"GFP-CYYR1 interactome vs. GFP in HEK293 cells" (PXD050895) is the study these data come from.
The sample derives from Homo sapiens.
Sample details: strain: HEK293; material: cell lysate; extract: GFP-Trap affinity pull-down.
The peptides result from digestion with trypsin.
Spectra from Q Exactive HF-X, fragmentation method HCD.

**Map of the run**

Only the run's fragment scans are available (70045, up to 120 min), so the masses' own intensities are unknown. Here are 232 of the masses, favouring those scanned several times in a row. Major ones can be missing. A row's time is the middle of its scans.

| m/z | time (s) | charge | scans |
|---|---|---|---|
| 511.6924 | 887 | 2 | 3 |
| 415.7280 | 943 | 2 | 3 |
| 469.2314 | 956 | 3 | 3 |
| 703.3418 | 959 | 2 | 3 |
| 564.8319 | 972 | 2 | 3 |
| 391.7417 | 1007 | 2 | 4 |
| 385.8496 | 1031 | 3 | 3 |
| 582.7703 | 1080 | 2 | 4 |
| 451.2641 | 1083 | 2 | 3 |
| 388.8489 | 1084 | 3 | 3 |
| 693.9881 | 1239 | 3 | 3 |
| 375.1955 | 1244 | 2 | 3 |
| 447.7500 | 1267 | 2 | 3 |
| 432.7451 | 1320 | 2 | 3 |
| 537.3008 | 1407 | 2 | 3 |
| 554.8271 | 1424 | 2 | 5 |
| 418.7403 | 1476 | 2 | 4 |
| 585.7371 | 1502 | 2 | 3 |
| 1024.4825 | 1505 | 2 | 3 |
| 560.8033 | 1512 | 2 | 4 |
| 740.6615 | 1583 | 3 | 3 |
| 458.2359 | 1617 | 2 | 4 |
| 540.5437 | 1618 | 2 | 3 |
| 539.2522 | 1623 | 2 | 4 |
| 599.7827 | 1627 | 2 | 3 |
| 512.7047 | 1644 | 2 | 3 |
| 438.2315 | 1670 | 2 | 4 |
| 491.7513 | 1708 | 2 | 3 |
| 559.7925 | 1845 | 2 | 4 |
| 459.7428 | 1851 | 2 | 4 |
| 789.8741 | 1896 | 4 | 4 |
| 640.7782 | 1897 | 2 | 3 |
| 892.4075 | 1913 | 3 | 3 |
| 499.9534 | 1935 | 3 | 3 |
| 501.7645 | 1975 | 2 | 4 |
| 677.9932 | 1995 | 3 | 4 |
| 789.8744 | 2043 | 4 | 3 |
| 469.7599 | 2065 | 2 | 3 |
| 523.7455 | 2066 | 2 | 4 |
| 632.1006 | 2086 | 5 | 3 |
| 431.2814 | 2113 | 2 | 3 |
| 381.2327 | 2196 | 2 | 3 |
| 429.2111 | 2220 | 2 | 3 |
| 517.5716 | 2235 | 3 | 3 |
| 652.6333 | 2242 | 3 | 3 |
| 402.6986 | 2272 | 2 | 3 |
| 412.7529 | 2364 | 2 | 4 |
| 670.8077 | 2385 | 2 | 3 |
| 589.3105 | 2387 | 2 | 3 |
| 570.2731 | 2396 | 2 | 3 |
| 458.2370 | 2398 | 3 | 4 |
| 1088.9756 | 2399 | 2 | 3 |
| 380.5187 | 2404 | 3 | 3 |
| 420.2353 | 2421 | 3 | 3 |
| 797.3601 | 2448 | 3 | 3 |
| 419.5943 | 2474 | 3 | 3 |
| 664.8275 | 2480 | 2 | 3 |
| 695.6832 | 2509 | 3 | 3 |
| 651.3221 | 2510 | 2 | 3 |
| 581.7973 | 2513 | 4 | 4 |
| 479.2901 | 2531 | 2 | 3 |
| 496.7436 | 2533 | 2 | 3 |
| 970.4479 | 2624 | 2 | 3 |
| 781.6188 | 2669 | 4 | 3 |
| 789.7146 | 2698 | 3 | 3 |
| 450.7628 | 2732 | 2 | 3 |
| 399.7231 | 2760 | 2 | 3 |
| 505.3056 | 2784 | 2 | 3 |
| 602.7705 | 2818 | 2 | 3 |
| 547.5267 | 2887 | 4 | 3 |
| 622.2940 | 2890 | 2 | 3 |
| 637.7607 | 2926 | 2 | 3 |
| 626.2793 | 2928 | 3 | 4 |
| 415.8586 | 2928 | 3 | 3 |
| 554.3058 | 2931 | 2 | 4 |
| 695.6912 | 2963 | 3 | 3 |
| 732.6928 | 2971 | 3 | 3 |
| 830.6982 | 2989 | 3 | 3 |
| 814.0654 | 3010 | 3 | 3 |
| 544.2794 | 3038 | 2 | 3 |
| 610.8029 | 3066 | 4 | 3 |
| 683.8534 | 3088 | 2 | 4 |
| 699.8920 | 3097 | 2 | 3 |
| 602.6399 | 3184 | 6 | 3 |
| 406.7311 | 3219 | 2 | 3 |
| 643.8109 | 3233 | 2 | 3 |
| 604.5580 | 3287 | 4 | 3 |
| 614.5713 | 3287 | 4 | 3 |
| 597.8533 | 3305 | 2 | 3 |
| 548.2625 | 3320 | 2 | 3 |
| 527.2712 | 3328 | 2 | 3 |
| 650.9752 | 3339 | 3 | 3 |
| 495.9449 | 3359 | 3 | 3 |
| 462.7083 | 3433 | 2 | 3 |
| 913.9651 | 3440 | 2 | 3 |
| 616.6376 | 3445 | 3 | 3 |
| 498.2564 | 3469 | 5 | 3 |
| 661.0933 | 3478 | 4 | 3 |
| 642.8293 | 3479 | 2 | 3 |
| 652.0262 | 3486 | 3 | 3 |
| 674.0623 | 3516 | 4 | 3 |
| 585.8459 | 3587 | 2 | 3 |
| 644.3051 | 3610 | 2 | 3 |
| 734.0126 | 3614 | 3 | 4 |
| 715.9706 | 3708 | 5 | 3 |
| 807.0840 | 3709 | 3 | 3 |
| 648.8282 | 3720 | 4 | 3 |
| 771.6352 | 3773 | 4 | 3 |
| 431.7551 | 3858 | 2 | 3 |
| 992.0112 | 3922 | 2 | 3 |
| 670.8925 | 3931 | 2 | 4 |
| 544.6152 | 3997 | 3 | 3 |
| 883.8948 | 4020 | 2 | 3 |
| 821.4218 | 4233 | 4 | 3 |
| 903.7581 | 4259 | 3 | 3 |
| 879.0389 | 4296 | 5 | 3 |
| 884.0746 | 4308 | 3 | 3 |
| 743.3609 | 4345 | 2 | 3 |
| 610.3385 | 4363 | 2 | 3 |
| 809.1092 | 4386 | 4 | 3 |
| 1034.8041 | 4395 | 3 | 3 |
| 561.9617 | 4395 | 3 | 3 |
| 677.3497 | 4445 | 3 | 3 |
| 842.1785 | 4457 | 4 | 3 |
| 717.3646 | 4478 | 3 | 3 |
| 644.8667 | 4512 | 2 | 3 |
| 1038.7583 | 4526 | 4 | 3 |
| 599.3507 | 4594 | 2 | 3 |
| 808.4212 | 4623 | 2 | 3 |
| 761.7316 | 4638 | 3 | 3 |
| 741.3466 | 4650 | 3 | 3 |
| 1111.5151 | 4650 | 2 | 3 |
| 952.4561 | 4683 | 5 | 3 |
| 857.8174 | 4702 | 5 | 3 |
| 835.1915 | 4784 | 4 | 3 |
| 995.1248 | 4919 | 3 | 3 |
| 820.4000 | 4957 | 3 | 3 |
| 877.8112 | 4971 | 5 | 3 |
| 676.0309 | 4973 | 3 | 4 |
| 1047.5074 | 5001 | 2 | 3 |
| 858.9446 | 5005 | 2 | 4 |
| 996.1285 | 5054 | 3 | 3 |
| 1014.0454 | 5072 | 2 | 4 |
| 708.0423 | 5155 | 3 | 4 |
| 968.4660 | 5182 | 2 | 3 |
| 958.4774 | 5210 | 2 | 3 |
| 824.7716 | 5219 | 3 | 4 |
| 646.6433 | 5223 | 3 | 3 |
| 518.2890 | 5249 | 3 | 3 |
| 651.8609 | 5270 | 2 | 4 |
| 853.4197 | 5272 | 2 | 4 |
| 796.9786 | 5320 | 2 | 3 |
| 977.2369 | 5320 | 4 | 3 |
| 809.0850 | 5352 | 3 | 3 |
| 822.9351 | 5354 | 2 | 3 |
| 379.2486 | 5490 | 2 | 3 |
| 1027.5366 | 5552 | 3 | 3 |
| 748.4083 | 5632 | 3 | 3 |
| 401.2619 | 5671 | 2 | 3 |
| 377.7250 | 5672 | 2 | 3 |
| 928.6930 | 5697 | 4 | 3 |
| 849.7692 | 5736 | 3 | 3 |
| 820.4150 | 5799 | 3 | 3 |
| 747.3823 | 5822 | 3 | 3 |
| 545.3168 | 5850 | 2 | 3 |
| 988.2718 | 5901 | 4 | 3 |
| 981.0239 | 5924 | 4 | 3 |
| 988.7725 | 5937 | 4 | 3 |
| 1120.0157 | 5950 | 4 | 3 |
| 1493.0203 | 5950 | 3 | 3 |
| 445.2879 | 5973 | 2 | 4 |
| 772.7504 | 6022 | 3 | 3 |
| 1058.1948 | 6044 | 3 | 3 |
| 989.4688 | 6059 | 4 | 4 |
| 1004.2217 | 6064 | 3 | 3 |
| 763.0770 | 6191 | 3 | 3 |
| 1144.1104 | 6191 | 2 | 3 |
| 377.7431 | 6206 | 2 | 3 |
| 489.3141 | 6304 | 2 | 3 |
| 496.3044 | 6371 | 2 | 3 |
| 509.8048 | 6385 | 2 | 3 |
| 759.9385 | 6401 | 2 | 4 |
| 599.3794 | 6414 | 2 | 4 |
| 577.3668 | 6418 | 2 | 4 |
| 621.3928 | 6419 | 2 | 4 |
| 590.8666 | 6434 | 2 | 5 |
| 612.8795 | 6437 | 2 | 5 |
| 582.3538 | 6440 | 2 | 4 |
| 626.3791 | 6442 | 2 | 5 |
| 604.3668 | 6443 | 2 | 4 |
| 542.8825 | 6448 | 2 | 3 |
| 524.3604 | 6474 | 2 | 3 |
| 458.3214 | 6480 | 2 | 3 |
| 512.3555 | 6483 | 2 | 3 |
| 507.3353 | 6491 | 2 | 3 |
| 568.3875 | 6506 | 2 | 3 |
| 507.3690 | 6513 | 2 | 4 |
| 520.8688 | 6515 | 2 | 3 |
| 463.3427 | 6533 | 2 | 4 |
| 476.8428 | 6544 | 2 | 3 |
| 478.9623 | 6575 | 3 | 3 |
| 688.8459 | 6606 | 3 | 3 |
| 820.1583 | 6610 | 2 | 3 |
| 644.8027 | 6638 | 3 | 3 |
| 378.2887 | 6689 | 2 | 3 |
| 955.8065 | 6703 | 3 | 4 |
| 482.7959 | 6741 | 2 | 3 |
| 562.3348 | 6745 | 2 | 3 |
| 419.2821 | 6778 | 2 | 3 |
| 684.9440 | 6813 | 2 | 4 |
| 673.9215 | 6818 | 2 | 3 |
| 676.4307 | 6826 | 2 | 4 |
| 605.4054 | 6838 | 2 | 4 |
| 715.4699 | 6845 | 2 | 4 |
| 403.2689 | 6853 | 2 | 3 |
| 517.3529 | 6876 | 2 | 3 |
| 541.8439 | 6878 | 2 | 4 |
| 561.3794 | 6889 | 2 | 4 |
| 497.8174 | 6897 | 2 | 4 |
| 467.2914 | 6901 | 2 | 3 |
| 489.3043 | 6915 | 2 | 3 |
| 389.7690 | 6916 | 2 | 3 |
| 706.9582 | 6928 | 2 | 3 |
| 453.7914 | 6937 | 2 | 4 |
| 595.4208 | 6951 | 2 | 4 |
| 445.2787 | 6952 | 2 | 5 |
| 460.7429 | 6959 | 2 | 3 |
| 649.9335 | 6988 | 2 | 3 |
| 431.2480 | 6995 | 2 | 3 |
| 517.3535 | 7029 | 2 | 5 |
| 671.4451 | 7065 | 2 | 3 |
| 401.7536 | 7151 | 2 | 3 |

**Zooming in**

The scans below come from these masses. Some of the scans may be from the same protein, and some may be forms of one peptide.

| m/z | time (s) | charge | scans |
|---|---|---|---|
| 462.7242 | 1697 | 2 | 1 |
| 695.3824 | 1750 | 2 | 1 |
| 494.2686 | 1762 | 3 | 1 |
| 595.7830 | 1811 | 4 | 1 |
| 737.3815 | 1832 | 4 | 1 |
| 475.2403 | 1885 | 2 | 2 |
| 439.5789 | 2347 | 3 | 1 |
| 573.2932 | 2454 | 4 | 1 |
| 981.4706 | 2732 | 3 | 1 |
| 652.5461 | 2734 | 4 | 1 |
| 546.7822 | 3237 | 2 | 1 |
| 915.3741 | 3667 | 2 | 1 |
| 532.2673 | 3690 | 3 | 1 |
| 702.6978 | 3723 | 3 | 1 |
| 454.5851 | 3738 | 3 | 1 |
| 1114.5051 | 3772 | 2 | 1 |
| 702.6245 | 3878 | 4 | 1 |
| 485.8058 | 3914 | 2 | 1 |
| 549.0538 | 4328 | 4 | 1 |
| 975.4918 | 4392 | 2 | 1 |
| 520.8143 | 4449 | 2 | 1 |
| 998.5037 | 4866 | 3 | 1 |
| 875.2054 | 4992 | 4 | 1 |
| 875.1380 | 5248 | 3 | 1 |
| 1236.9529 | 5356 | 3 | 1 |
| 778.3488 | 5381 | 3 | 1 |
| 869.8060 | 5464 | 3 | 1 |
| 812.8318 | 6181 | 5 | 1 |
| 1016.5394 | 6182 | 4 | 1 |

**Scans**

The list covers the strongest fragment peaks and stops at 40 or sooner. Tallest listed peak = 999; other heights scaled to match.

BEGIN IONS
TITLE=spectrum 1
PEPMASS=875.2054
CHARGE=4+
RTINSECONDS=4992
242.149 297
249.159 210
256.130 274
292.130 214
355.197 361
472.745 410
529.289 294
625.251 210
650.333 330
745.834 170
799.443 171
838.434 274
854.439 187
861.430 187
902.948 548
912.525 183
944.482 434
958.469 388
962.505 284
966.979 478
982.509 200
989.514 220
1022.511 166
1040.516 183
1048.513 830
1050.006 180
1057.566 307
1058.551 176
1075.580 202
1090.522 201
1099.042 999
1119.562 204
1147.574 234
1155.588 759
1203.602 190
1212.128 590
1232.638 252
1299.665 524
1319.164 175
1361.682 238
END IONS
Explained peaks:
ion	m/z
y7	854.439
y8 +Q	982.509
y9 +H	1119.562
y10 +L	1232.638
y14^2	838.434
y15^2 +E	902.948
y16^2 +Q	966.979
y17^2 +Y	1048.513
y18^2 +T	1099.042
y19^2 +L	1155.588
y20^2 +I	1212.128
y22^2 +TI	1319.164
b2 +QI	242.149
b7	861.430
b8 +T	962.505
b9 +I	1075.580
y16-NH3^2	958.469
y18-NH3^2	1090.522
y20-NH3^2	1203.602
b8-H2O	944.482
b9-H2O	1057.566
b9-NH3	1058.551
QY internal	292.130
Hits:
1) QIVTQYQTIILTYQENLTDLHQYRGPSFK (confidence 0.99)
From: Inositol polyphosphate-4-phosphatase type I A (INPP4A, Q96PE3)

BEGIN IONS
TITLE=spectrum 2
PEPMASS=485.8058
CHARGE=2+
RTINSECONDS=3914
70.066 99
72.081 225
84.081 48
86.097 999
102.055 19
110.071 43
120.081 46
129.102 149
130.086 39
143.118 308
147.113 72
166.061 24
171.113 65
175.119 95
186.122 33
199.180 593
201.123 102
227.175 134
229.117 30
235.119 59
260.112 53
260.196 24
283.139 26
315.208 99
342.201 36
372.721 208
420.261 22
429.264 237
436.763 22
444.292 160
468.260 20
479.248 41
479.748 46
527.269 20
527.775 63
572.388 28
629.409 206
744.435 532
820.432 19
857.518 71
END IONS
Explained peaks:
ion	m/z
y1 +R	175.119
y4 +GVL	444.292
y5 +K	572.388
y6 +G	629.409
y6^2	315.208
y7 +D	744.435
y7^2	372.721
y8 +I	857.518
y8^2	429.264
b2 +II	227.175
b3 +D	342.201
y8-H2O^2	420.261
a2	199.180
GK internal	186.122
ID-CO internal	201.123
ID internal	229.117
imm V	72.081
imm K-NH3	84.081
imm L/I	86.097
Hits:
1) IIDGKGVLR (confidence 0.99)
From: Peroxiredoxin-2 (PRDX2, P32119)

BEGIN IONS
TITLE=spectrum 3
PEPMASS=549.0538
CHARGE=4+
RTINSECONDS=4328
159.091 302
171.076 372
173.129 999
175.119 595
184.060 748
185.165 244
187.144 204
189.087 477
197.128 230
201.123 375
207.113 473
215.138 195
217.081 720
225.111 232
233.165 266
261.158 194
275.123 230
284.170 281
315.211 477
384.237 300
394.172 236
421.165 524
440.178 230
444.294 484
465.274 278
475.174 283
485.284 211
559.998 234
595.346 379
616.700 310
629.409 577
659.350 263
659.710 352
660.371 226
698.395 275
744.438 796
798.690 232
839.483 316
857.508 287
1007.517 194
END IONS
Compared with scan 2, this peptide measures about 1222.59 Da heavier. The peaks in common include that scan's y1, y4, y6, y6^2, y7 and y8.
Explained peaks:
ion	m/z
y1 +R	175.119
y4 +GVL	444.294
y6 +GK	629.409
y6^2	315.211
y7 +D	744.438
y8 +I	857.508
y15^2	839.483
y15^3	559.998
y17^3 +GI	616.700
y18^3 +E	659.710
b2 +TD	217.081
a2	189.087
Hits:
1) TDEGIAYRGLFIIDGKGVLR (confidence 0.90)
From: Peroxiredoxin-2 (PRDX2, P32119)

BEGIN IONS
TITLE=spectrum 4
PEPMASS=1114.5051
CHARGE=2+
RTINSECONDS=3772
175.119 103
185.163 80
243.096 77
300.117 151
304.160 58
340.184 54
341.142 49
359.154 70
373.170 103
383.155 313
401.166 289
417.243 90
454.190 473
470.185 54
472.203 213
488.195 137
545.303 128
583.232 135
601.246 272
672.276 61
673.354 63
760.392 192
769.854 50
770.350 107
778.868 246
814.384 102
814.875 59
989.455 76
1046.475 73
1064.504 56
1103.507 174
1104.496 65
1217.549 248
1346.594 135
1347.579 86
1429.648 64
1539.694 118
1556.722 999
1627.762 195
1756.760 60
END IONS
Explained peaks:
ion	m/z
y1 +R	175.119
y2 +E	304.160
y3 +L	417.243
y5 +GA	545.303
y7 +GA	673.354
y8 +S	760.392
y11 +GGD	989.455
y12 +G	1046.475
y13 +G	1103.507
y14 +N	1217.549
y15 +E	1346.594
y17 +PL	1556.722
y17^2	778.868
y18 +A	1627.762
y18^2	814.384
b2 +[Acetyl]-AE	243.096
b3 +G	300.117
b4 +T	401.166
b5 +A	472.203
b6 +E	601.246
b7 +A	672.276
y17-NH3	1539.694
y17-H2O^2	769.854
y17-NH3^2	770.350
b4-H2O	383.155
b5-H2O	454.190
b6-H2O	583.232
a4	373.170
PLE internal	340.184
EGTA internal	359.154
Hits:
1) [Acetyl]-AEGTAEAPLENGGGGDSGAGALER (confidence 0.99)
From: tRNA-dihydrouridine(47) synthase [NAD(P)(+)]-like (DUS3L, Q96G46)

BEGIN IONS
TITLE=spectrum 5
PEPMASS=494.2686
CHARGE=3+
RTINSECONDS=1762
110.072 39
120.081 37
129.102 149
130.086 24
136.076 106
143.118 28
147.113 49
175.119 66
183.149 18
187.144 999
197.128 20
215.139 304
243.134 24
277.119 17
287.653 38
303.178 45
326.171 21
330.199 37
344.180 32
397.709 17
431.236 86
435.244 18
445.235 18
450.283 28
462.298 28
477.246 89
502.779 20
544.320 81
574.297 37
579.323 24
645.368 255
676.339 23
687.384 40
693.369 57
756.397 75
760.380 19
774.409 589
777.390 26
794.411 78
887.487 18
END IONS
Explained peaks:
ion	m/z
y1 +K	147.113
y3 +FR	450.283
y4 +E	579.323
y5 +N	693.369
y6 +T	794.411
y6^2	397.709
y8^2 +PI	502.779
b5	477.246
b6 +P	574.297
b6^2	287.653
b7 +I	687.384
y1-H2O	129.102
y1-NH3	130.086
y5-NH3	676.339
y6-NH3	777.390
imm F	120.081
imm Y	136.076
Hits:
1) GGYKAPITNEFRK (confidence 0.99)
From: Nuclear protein AMMECR1 (AMMECR1, Q9Y4X0)
Another precursor seems to contribute: TLETLQQR, charge 2, m/z 494.77; its peaks: y1 175.119, b2 215.139, y2 303.178, b3 344.180, y3 431.236, y4 544.320, y5 645.368, y6 774.409

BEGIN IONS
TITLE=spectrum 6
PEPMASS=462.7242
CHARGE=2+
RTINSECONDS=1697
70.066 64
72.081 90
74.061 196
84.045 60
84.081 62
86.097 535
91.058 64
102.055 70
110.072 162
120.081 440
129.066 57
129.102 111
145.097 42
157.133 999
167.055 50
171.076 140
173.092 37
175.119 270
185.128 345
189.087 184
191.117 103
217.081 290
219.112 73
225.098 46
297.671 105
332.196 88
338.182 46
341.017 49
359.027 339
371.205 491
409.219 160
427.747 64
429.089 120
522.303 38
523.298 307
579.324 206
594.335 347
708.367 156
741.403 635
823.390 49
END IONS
Explained peaks:
ion	m/z
y1 +R	175.119
y2 +Y	338.182
y3 +A	409.219
y4 +I	522.303
y5 +G	579.324
y6 +E	708.367
y7 +D	823.390
b2 +TD	217.081
a1	74.061
a2	189.087
imm E-H2O	84.045
imm L/I	86.097
imm E	102.055
Hits:
1) TDEGIAYR (confidence 0.99)
From: Peroxiredoxin-2 (PRDX2, P32119)
Another precursor seems to contribute: AIFAGYKR, charge 2, m/z 463.27; its peaks: b2 185.128, b3 332.196, y4 523.298, y5 594.335, y6 741.403

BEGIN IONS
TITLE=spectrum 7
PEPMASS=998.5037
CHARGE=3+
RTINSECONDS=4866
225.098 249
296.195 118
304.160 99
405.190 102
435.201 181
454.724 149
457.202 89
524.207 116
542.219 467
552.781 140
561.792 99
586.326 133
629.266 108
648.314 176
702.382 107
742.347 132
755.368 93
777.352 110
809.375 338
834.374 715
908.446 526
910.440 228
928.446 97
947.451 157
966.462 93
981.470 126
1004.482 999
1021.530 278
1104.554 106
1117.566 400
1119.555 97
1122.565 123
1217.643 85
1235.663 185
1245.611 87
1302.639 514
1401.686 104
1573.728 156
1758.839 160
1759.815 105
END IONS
Explained peaks:
ion	m/z
y2 +ER	304.160
y3 +M	435.201
y5 +NV	648.314
y6 +E	777.352
y7 +G	834.374
y8 +L	947.451
y9 +G	1004.482
y10 +L	1117.566
y11 +Q	1245.611
y12 +G	1302.639
y17	1758.839
b2 +SH	225.098
b5 +STE	542.219
b8 +PGL	809.375
b8^2	405.190
b9 +V	908.446
b9^2	454.724
b10 +L	1021.530
b11 +T	1122.565
b11^2	561.792
b12 +L	1235.663
b5-H2O	524.207
b11-H2O	1104.554
b11-H2O^2	552.781
b12-H2O	1217.643
b28-NH3^2	1401.686
Hits:
1) SHSTEPGLVLTLGQGDVGQLGLGENVMER (confidence 0.99)
From: Regulator of chromosome condensation (RCC1, P18754)

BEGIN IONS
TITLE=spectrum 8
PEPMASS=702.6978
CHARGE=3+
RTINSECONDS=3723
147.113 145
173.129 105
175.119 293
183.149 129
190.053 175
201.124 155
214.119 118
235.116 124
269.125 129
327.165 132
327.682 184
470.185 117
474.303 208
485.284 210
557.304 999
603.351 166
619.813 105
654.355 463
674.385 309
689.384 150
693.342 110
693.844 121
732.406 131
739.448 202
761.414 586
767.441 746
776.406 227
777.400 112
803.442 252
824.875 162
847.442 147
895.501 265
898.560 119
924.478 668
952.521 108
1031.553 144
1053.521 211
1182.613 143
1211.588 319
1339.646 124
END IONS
Explained peaks:
ion	m/z
y1 +R	175.119
y4 +SLV	474.303
y5 +E	603.351
y6 +A	674.385
y7 +S	761.414
y8 +Y	924.478
y9 +E	1053.521
y11 +GT	1211.588
y12 +Q	1339.646
b5	557.304
b6 +P	654.355
b6^2	327.682
b7 +I	767.441
b8 +Q	895.501
b9 +G	952.521
b11 +TE	1182.613
a7	739.448
SL-CO internal	173.129
SL internal	201.124
Hits:
1) RALTDPIQGTEYSAESLVR (confidence 0.99)
From: Mucosa-associated lymphoid tissue lymphoma translocation protein 1 (MALT1, Q9UDY8)

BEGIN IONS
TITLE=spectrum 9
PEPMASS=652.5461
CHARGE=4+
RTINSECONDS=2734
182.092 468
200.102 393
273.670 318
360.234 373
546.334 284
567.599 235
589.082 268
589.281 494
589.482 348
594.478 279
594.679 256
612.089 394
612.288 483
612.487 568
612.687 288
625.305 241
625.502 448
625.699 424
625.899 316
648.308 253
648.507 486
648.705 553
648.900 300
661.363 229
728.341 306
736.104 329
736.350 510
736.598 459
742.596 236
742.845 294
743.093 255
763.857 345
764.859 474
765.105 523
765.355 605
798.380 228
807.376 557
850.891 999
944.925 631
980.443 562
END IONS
Explained peaks:
ion	m/z
y15^2	980.443
Hits:
1) IEFEEVDITM[Oxidation]SEEQRQWMYK (confidence 0.35)
2) IEFEEVDITMSEEQRQWM[Oxidation]YK (confidence 0.20)
These differ only in where the modification sits.
From: SH3 domain-binding glutamic acid-rich-like protein 2 (SH3BGRL2, Q9UJC5), if the peptide is right

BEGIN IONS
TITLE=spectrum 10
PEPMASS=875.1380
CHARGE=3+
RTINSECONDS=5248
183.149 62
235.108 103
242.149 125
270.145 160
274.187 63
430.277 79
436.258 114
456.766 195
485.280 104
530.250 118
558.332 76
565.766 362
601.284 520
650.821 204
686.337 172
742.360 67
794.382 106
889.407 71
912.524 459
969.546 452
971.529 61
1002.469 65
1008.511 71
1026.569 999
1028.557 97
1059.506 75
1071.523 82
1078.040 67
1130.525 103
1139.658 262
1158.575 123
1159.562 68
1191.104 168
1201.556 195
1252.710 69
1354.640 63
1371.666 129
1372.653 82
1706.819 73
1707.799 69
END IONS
Explained peaks:
ion	m/z
y2 +VR	274.187
y4 +GV	430.277
y5 +Q	558.332
y9	912.524
y9^2	456.766
y10 +G	969.546
y10^2	485.280
y11 +G	1026.569
y12 +L	1139.658
b10	1002.469
b12 +GA	1130.525
b13 +A	1201.556
b15 +VA	1371.666
b15-NH3	1354.640
QL internal	242.149
Hits:
1) GM[Oxidation]GSGQLQNLGAAVAILGGPGTVQGVVR (confidence 0.90)
From: Copper chaperone for superoxide dismutase (CCS, O14618)

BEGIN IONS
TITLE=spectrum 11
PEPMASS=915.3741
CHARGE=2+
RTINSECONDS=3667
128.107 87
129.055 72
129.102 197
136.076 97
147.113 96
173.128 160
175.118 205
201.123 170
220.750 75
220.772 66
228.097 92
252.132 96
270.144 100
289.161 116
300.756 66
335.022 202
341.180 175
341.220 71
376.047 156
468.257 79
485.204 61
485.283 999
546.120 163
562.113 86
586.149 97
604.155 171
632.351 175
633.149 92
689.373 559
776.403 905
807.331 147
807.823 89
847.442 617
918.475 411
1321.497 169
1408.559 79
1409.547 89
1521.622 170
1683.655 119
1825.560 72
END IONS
Explained peaks: -
Hits: unassigned

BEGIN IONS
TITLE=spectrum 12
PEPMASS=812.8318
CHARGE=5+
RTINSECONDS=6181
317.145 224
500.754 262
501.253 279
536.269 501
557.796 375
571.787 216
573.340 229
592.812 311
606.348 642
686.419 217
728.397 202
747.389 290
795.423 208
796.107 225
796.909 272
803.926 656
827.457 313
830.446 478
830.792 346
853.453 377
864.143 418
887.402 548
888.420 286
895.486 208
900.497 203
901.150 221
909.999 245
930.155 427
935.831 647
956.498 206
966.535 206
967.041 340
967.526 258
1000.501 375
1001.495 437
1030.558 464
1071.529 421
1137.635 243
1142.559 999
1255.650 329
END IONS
Explained peaks:
ion	m/z
y10^2	606.348
y13^2 +EHD	796.909
y14^2 +I	853.453
y15^2 +L	909.999
y16^2 +L	966.535
y17^2 +Q	1030.558
y19^2 +TL	1137.635
y21^3 +SQ	830.446
y22^3 +T	864.143
y24^3 +SQ	935.831
b6	728.397
b7 +V	827.457
b8 +E	956.498
b9 +D	1071.529
b9^2	536.269
b10 +A	1142.559
b10^2	571.787
b11 +I	1255.650
SQT internal	317.145
y16^2 13C	967.041
Hits:
1) TLRVEEVEDAISQTSQTLQLLIEHDPVSQRLDQLR (confidence 0.90)
From: LIM domain kinase 2 (LIMK2, P53671)

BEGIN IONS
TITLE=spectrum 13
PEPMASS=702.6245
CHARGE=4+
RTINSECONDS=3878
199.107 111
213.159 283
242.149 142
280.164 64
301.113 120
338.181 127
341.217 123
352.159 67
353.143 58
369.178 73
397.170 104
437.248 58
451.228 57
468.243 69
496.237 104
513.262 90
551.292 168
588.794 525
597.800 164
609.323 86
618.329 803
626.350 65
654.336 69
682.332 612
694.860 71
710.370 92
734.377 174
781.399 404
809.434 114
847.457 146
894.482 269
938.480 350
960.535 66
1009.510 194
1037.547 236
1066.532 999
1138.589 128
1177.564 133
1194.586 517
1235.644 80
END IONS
Explained peaks: -
Hits:
1) KKPALVSIPEDVVQAEAGGMHTVCLSK (confidence 0.60)
From: Regulator of chromosome condensation (RCC1, P18754), if the peptide is right

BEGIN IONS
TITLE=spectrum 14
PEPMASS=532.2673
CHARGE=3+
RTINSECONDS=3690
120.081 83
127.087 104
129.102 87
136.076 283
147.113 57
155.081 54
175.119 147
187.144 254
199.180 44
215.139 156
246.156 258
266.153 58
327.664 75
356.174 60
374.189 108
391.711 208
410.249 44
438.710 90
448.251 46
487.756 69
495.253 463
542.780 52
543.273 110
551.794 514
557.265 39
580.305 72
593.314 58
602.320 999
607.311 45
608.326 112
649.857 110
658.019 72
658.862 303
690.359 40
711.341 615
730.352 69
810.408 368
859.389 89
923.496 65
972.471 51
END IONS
Explained peaks:
ion	m/z
y1 +K	147.113
y7^2	487.756
y8^2 +Q	551.794
y9^2 +L	608.326
y1-H2O	129.102
y8-H2O^2	542.780
y8-NH3^2	543.273
imm Y	136.076
Hits:
1) ESYLQWLRDQEK (confidence 0.90)
From: OTU domain-containing protein 5 (OTUD5, Q96G74)
Another precursor seems to contribute: GPVREGDVLTLLESEREAR, charge 4, m/z 532.29; its peaks: b2 155.081, y1 175.119, y2 246.156, b4 410.249, b7 711.341, b8 810.408, b9 923.496

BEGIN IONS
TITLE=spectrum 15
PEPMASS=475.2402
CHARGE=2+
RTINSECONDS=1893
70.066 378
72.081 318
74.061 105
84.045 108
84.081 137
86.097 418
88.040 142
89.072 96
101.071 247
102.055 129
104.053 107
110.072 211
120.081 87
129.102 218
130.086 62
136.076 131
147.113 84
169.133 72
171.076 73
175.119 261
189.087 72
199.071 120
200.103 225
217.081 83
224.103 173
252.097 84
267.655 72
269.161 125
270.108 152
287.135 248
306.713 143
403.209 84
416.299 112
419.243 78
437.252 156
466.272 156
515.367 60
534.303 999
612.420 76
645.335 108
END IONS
Explained peaks:
ion	m/z
y2 +HL	269.161
y4 +PA	437.252
y5 +P	534.303
y5^2	267.655
b2 +ES	217.081
y4-H2O	419.243
y6-NH3	645.335
b2-H2O	199.071
b3-H2O	270.108
a1	102.055
a2	189.087
AQ internal	200.103
SAQ internal	287.135
PPAH internal	403.209
imm P	70.066
imm E-H2O	84.045
imm L/I	86.097
imm Q	101.071
imm H	110.072
Hits:
1) ESAQPPAHL (confidence 0.99)
From: Copper chaperone for superoxide dismutase (CCS, O14618)

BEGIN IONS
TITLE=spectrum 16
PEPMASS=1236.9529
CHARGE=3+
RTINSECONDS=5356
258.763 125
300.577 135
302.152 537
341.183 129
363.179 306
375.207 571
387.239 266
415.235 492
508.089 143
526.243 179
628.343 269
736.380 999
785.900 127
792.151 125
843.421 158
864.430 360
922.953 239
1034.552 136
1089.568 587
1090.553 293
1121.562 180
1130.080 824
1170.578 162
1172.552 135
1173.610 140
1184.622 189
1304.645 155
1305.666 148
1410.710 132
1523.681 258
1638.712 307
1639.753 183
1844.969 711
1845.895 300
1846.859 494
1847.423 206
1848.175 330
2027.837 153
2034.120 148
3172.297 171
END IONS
Explained peaks:
ion	m/z
y3 +MGR	363.179
y4 +Y	526.243
y6 +PL	736.380
y7 +Q	864.430
y15	1638.712
b8	843.421
b11 +KNV	1184.622
b15^2	785.900
b22^2	1121.562
b4-H2O	341.183
Hits:
1) GLTSIQNEKNVTGLDLLSSVDGGTSDEIQPLYMGR via the M+1 peak (confidence 0.90)
From: Zinc finger FYVE domain-containing protein 16 (ZFYVE16, Q7Z3T8)

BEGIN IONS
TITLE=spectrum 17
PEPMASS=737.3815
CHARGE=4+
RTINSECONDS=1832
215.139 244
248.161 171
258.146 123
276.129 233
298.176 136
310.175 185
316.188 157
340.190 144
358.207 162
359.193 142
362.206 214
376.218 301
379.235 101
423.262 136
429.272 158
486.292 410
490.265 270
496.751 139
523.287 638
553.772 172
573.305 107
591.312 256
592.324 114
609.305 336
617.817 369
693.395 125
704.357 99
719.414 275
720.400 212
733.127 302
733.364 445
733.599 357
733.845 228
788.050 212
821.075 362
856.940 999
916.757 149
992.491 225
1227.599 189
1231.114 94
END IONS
Explained peaks:
ion	m/z
y4	486.292
y15^2	856.940
b8	992.491
b8^2	496.751
b9^2 +N	553.772
b10^2 +K	617.817
b20^3	788.050
b21^2 +V	1231.114
b21^3	821.075
y2-H2O	258.146
b5-H2O^2	316.188
b10-NH3^2	609.305
p-NH3^4	733.127
PVT internal	298.176
Hits:
1) HIRLENNDNKPVTNSRDTQEVPLEK (confidence 0.60)
From: YTH domain-containing family protein 1 (YTHDF1, Q9BYJ9) (or a close relative), if the peptide is right

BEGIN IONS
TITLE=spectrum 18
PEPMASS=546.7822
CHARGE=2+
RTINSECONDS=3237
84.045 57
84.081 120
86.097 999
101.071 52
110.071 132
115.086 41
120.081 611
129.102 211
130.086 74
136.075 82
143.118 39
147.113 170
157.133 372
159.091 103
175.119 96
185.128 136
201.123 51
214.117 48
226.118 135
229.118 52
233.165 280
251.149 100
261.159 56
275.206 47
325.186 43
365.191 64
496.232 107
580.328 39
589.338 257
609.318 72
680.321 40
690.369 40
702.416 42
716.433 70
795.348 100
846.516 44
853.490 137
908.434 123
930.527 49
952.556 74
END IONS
Explained peaks:
ion	m/z
y1 +K	147.113
y5	680.321
y6 +D	795.348
y7 +I	908.434
b2 +AI	185.128
y1-H2O	129.102
y1-NH3	130.086
a2	157.133
ID-CO internal	201.123
ID internal	229.118
imm E-H2O	84.045
imm K-NH3	84.081
imm L/I	86.097
imm Q	101.071
imm F	120.081
Hits:
1) AIIDEFEQK (confidence 0.99)
From: Condensin complex subunit 1 (NCAPD2, Q15021)

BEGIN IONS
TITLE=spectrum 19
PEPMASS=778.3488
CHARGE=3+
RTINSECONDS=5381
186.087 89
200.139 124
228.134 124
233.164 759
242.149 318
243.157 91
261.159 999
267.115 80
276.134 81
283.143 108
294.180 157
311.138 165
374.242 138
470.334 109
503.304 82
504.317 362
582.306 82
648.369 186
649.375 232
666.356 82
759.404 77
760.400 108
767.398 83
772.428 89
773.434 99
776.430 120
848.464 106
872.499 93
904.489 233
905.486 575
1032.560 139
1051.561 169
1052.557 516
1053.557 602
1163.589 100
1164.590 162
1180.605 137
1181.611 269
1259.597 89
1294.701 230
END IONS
Explained peaks:
ion	m/z
y5	666.356
y6 +T	767.398
y10	1259.597
b2 +NA	186.087
Hits:
1) NADYFSNYVTEDFTTYINR (confidence 0.60)
From: OTU domain-containing protein 5 (OTUD5, Q96G74), if the peptide is right

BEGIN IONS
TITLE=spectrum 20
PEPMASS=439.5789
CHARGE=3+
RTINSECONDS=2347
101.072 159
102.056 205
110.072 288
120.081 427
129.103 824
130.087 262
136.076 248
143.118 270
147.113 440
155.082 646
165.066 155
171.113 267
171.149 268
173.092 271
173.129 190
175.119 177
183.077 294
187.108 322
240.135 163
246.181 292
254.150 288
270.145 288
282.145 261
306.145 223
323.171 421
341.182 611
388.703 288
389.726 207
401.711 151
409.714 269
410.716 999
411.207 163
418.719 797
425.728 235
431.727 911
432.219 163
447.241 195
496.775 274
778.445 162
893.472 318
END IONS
Explained peaks:
ion	m/z
y1 +K	147.113
y2 +V	246.181
y7	778.445
y7^2	389.726
y8 +D	893.472
y8^2	447.241
y9^2 +V	496.775
b2 +AT[Dehydrated]	155.082
y1-H2O	129.103
y1-NH3	130.087
T[Dehydrated]AV internal	254.150
imm E	102.056
imm F	120.081
Hits:
1) AT[Dehydrated]AVVDGAFKEVK (confidence 0.70)
From: Peroxiredoxin-2 (PRDX2, P32119), if the peptide is right

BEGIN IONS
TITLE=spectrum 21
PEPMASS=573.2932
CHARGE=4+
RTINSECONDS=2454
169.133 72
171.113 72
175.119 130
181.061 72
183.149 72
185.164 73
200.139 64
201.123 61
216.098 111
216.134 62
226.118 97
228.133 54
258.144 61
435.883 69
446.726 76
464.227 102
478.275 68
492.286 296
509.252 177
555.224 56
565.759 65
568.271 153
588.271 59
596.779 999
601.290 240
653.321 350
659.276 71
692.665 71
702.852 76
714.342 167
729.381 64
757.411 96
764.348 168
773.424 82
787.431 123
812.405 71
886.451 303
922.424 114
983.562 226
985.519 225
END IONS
Explained peaks:
ion	m/z
y1 +R	175.119
y4 +SVC	464.227
y5 +H	601.290
y6 +Y	764.348
y7^2 +K	446.726
y10^2 +GAD	568.271
y11^2 +G	596.779
y12^2 +I	653.321
y12^3	435.883
y13^2 +V	702.852
b2 +LG	171.113
b7	757.411
b8 +E	886.451
b9 +V	985.519
y11-NH3^2	588.271
IGG internal	228.133
EK internal	258.144
Hits:
1) LGTEKEVEVIGGADKYHSVCR (confidence 0.99)
From: Thymidine kinase, cytosolic (TK1, P04183)

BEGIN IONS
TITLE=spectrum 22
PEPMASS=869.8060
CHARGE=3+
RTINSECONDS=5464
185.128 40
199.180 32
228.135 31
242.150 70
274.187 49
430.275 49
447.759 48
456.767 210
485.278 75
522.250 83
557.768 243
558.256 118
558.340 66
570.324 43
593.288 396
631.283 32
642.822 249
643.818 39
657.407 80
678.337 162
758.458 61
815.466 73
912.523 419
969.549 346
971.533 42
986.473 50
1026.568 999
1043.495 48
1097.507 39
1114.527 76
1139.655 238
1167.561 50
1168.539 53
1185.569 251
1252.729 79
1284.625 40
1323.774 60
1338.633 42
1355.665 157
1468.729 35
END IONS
Against scan 10, this peptide measures about 16.00 Da lighter. Recurring here: that scan's y4, y5, y9, y9^2, y10, y10^2, y11 and y12. Shifted by that mass: that scan's b10 to 986.473, b12 to 1114.527, b13 to 1185.569, b15 to 1355.665.
Explained peaks:
ion	m/z
y2 +VR	274.187
y4 +GV	430.275
y5 +Q	558.340
y6 +V	657.407
y7 +T	758.458
y8 +G	815.466
y9 +P	912.523
y9^2	456.767
y10 +G	969.549
y10^2	485.278
y11 +G	1026.568
y12 +L	1139.655
y12^2	570.324
y13 +I	1252.729
y14 +A	1323.774
b7	631.283
b10 +QNL	986.473
b11 +G	1043.495
b12 +A	1114.527
b13 +A	1185.569
b14 +V	1284.625
b15 +A	1355.665
b16 +I	1468.729
y9-H2O^2	447.759
b12-NH3	1097.507
b13-H2O	1167.561
b13-NH3	1168.539
b15-NH3	1338.633
AI internal	185.128
NL internal	228.135
QL internal	242.150
Hits:
1) GMGSGQLQNLGAAVAILGGPGTVQGVVR (confidence 0.99)
From: Copper chaperone for superoxide dismutase (CCS, O14618)

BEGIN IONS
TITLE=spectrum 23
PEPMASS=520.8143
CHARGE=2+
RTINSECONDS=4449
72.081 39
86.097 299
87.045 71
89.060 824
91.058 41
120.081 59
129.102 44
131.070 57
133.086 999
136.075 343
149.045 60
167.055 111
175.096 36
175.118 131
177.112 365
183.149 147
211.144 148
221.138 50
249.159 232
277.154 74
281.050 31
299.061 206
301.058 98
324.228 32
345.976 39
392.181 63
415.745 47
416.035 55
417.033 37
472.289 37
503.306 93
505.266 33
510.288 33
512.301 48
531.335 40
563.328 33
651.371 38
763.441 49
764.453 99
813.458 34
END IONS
Explained peaks:
ion	m/z
y1 +R	175.118
y4 +VTR	531.335
y7^2 +LAD	415.745
y8^2 +L	472.289
b2 +PL	211.144
b3 +L	324.228
b5 +AD	510.288
y7-NH3	813.458
a2	183.149
p-NH3^2	512.301
imm V	72.081
imm L/I	86.097
Hits:
1) PLLADVTRR (confidence 0.75)
From: Peroxiredoxin-2 (PRDX2, P32119), if the peptide is right

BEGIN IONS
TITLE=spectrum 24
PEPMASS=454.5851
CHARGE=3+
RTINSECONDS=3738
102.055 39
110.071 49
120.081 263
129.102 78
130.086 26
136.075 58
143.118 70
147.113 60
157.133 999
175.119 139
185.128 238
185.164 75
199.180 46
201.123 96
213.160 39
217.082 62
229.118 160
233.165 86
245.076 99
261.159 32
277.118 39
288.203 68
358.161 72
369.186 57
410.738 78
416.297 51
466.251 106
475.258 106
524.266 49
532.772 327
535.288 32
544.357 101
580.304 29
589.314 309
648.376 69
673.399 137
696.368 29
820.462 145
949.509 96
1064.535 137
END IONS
Against scan 18, the neutral mass is about 269.18 Da heavier. The peaks in common include that scan's b2. Moved by the same mass: scan 18's y1 to 416.297 (y3 here), y5 to 949.509 (y7 here), y6 to 1064.535 (y8 here).
Explained peaks:
ion	m/z
y1 +R	175.119
y2 +L	288.203
y3 +K	416.297
y4 +Q	544.357
y5 +E	673.399
y6 +F	820.462
y6^2	410.738
y7 +E	949.509
y7^2	475.258
y8 +D	1064.535
y8^2	532.772
y9^2 +I	589.314
b2 +AI	185.128
y7-H2O^2	466.251
y9-H2O^2	580.304
b5-H2O	524.266
a2	157.133
ID-CO internal	201.123
DE-CO internal	217.082
ID internal	229.118
DE internal	245.076
EF internal	277.118
IDE internal	358.161
imm E	102.055
imm F	120.081
Hits:
1) AIIDEFEQKLR (confidence 0.99)
From: Condensin complex subunit 1 (NCAPD2, Q15021)

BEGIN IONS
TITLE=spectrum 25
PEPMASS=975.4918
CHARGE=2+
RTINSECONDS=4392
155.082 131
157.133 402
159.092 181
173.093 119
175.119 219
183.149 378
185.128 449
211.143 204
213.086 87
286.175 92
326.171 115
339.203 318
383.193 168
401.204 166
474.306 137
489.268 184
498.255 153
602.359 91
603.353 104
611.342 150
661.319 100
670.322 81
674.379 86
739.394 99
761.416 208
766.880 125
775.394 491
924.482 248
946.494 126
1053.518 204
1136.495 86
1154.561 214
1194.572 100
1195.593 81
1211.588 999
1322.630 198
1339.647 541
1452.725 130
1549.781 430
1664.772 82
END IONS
Compared with scan 8, this peptide measures about 156.10 Da lighter. Recurring here: scan 8's y4, y5, y6, y7, y8, y9, y11 and y12. Moved by the same mass: scan 8's b5 to 401.204 (b4 here), b6 to 498.255 (b5 here), b7 to 611.342 (b6 here), b8 to 739.394 (b7 here).
Explained peaks:
ion	m/z
y1 +R	175.119
y4 +SLV	474.306
y5 +E	603.353
y6 +A	674.379
y7 +S	761.416
y8 +Y	924.482
y9 +E	1053.518
y10 +T	1154.561
y11 +G	1211.588
y12 +Q	1339.647
y12^2	670.322
y13 +I	1452.725
y14 +P	1549.781
y14^2	775.394
b2 +AL	185.128
b3 +T	286.175
b4 +D	401.204
b5 +P	498.255
b6 +I	611.342
b7 +Q	739.394
y11-NH3	1194.572
y12-NH3	1322.630
y12-H2O^2	661.319
y14-NH3^2	766.880
b4-H2O	383.193
a2	157.133
PI-CO internal	183.149
PI internal	211.143
DP internal	213.086
DPI internal	326.171
PIQ internal	339.203
Hits:
1) ALTDPIQGTEYSAESLVR (confidence 0.99)
From: Mucosa-associated lymphoid tissue lymphoma translocation protein 1 (MALT1, Q9UDY8)

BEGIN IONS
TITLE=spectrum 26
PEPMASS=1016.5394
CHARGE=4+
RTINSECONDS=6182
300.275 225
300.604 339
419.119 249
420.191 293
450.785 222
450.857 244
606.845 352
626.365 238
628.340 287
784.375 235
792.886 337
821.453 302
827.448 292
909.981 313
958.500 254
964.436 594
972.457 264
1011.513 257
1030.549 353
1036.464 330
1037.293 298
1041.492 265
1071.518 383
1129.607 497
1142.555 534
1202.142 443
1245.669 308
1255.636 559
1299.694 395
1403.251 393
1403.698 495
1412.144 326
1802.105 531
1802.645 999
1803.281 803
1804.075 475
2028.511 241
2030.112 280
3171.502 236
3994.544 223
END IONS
Explained peaks:
ion	m/z
y15^2	909.981
y17^2 +QL	1030.549
y24^2	1403.251
b7	827.448
b9 +ED	1071.518
b10 +A	1142.555
b11 +I	1255.636
y5-H2O	626.365
p-NH3^4	1011.513
Hits:
1) TLRVEEVEDAISQTSQTLQLLIEHDPVSQRLDQLR via the M+3 peak (confidence 0.55)
From: LIM domain kinase 2 (LIMK2, P53671), if the peptide is right

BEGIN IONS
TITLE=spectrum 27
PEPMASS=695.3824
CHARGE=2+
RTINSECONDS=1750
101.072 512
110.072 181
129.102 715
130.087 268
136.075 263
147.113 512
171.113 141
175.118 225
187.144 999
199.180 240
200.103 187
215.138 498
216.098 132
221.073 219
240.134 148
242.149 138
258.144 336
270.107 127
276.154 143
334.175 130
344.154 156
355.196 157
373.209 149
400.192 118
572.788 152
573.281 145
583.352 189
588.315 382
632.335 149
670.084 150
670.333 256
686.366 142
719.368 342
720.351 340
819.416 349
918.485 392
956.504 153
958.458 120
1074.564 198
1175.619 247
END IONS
Explained peaks:
ion	m/z
y1 +K	147.113
y11	1175.619
y11^2	588.315
b2 +TL	215.138
b4 +GT	373.209
y1-H2O	129.102
y1-NH3	130.087
b4-H2O	355.196
a2	187.144
p-H2O^2	686.366
SIG-H2O internal	240.134
SIG internal	258.144
Hits:
1) TLGTLKSIGEENK (confidence 0.85)
From: Transcription factor E2F8 (E2F8, A0AVK6)

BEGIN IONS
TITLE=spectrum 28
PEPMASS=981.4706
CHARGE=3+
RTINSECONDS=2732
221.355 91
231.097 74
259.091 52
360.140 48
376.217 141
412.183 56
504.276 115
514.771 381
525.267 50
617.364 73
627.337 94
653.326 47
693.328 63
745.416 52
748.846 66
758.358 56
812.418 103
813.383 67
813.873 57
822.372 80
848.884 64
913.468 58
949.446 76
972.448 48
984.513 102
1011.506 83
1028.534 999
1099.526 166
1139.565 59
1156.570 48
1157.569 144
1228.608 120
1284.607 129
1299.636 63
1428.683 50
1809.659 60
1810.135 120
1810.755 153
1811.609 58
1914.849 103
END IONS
Explained peaks:
ion	m/z
y3 +TQK	376.217
y4 +Q	504.276
y5 +L	617.364
y6 +Q	745.416
y9 +PGE	1028.534
y9^2	514.771
y10 +E	1157.569
y11 +A	1228.608
y12 +A	1299.636
y13 +E	1428.683
b5	627.337
b7 +GQ	812.418
b8 +T	913.468
b9 +A	984.513
b10 +D	1099.526
b11 +G	1156.570
b12 +Q	1284.607
b13^2 +T	693.328
b15^2 +EE	822.372
b18 +AAE	1914.849
y9-NH3	1011.506
y10-H2O	1139.565
b14-H2O^2	748.846
b15-H2O^2	813.383
b15-NH3^2	813.873
b16-H2O^2	848.884
TE internal	231.097
EE internal	259.091
TEE internal	360.140
PGEQ internal	412.183
Hits:
1) IRLEDGQTADGQTEEAAEPGEQLQTQK (confidence 0.99)
From: tRNA-dihydrouridine(47) synthase [NAD(P)(+)]-like (DUS3L, Q96G46)

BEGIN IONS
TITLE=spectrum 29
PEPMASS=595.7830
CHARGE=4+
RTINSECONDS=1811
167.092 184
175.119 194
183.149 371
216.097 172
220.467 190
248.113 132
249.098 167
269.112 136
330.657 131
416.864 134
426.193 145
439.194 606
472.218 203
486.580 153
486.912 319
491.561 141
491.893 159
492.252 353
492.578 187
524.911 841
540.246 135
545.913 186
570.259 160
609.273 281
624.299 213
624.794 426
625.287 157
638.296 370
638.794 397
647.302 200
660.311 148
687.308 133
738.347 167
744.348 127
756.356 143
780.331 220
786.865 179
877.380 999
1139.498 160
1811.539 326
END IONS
Explained peaks:
ion	m/z
y2 +YS	269.112
y6	780.331
y7 +P	877.380
y7^2	439.194
b4	540.246
b5 +F	687.308
b11^2	647.302
b2-H2O	248.113
b2-NH3	249.098
b10-NH3	1139.498
b10-NH3^2	570.259
b11-H2O^2	638.296
b11-NH3^2	638.794
PPYN internal	472.218
PPYNH internal	609.273
Hits:
1) QHHHFQNGIGHPLPPYNHYS (confidence 0.90)
From: Nuclear protein AMMECR1 (AMMECR1, Q9Y4X0)

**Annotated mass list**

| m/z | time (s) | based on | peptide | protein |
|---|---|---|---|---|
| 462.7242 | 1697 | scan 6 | TDEGIAYR | PRDX2 |
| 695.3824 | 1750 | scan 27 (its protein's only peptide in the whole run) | TLGTLKSIGEENK | E2F8 (rests on one peptide) |
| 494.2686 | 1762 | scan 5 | GGYKAPITNEFRK | AMMECR1 |
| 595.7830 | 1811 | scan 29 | QHHHFQNGIGHPLPPYNHYS | AMMECR1 |
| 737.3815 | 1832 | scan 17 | HIRLENNDNKPVTNSRDTQEVPLEK (uncertain) | YTHDF1 (or a close relative), if the peptide is right |
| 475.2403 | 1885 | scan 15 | ESAQPPAHL | CCS |
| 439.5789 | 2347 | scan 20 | AT[Dehydrated]AVVDGAFKEVK (uncertain) | PRDX2, if the peptide is right |
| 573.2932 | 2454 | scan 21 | LGTEKEVEVIGGADKYHSVCR | TK1 |
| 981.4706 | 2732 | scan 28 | IRLEDGQTADGQTEEAAEPGEQLQTQK | DUS3L |
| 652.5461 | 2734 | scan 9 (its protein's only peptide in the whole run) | IEFEEVDITM[Oxidation]SEEQRQWMYK (only a guess) | SH3BGRL2, if the peptide is right (rests on one peptide) |
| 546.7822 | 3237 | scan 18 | AIIDEFEQK | NCAPD2 |
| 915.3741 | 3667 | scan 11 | unlabelled | - |
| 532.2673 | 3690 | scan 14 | ESYLQWLRDQEK | OTUD5 |
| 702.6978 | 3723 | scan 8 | RALTDPIQGTEYSAESLVR | MALT1 |
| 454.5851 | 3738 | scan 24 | AIIDEFEQKLR | NCAPD2 |
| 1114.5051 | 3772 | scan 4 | [Acetyl]-AEGTAEAPLENGGGGDSGAGALER | DUS3L |
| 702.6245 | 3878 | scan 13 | KKPALVSIPEDVVQAEAGGMHTVCLSK (uncertain) | RCC1, if the peptide is right |
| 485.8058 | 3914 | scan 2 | IIDGKGVLR | PRDX2 |
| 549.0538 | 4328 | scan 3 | TDEGIAYRGLFIIDGKGVLR | PRDX2 |
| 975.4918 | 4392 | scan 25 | ALTDPIQGTEYSAESLVR | MALT1 |
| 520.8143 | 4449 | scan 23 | PLLADVTRR (uncertain) | PRDX2, if the peptide is right |
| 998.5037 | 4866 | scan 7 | SHSTEPGLVLTLGQGDVGQLGLGENVMER | RCC1 |
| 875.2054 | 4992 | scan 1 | QIVTQYQTIILTYQENLTDLHQYRGPSFK | INPP4A |
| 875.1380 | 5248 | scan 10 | GM[Oxidation]GSGQLQNLGAAVAILGGPGTVQGVVR | CCS |
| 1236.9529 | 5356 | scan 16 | GLTSIQNEKNVTGLDLLSSVDGGTSDEIQPLYMGR via the M+1 peak | ZFYVE16 |
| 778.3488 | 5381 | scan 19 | NADYFSNYVTEDFTTYINR (uncertain) | OTUD5, if the peptide is right |
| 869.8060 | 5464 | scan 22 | GMGSGQLQNLGAAVAILGGPGTVQGVVR | CCS |
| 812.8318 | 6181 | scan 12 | TLRVEEVEDAISQTSQTLQLLIEHDPVSQRLDQLR | LIMK2 |
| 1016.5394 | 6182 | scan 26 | TLRVEEVEDAISQTSQTLQLLIEHDPVSQRLDQLR via the M+3 peak (uncertain) | LIMK2, if the peptide is right |

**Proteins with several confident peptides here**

- Scans 2, 3 and 6: 3 peptides of Peroxiredoxin-2 (PRDX2, P32119). These scans cover residues 120-139 of its 198 residues. Scans 20 and 23 may belong here too.
- Scans 4 and 28: 2 peptides of tRNA-dihydrouridine(47) synthase [NAD(P)(+)]-like (DUS3L, Q96G46). These scans cover residues 2-25 and 75-101 of its 650 residues.
- Scans 5 and 29: 2 peptides of Nuclear protein AMMECR1 (AMMECR1, Q9Y4X0). These scans cover residues 278-290 and 314-333 of its 333 residues.
- Scans 8 and 25: 2 peptides of Mucosa-associated lymphoid tissue lymphoma translocation protein 1 (MALT1, Q9UDY8). These scans cover residues 558-576 of its 824 residues.
- Scans 10, 15 and 22: 2 peptides of Copper chaperone for superoxide dismutase (CCS, O14618). These scans cover residues 77-104 and 266-274 of its 274 residues.
- Scans 18 and 24: 2 peptides of Condensin complex subunit 1 (NCAPD2, Q15021). These scans cover residues 1280-1290 of its 1401 residues.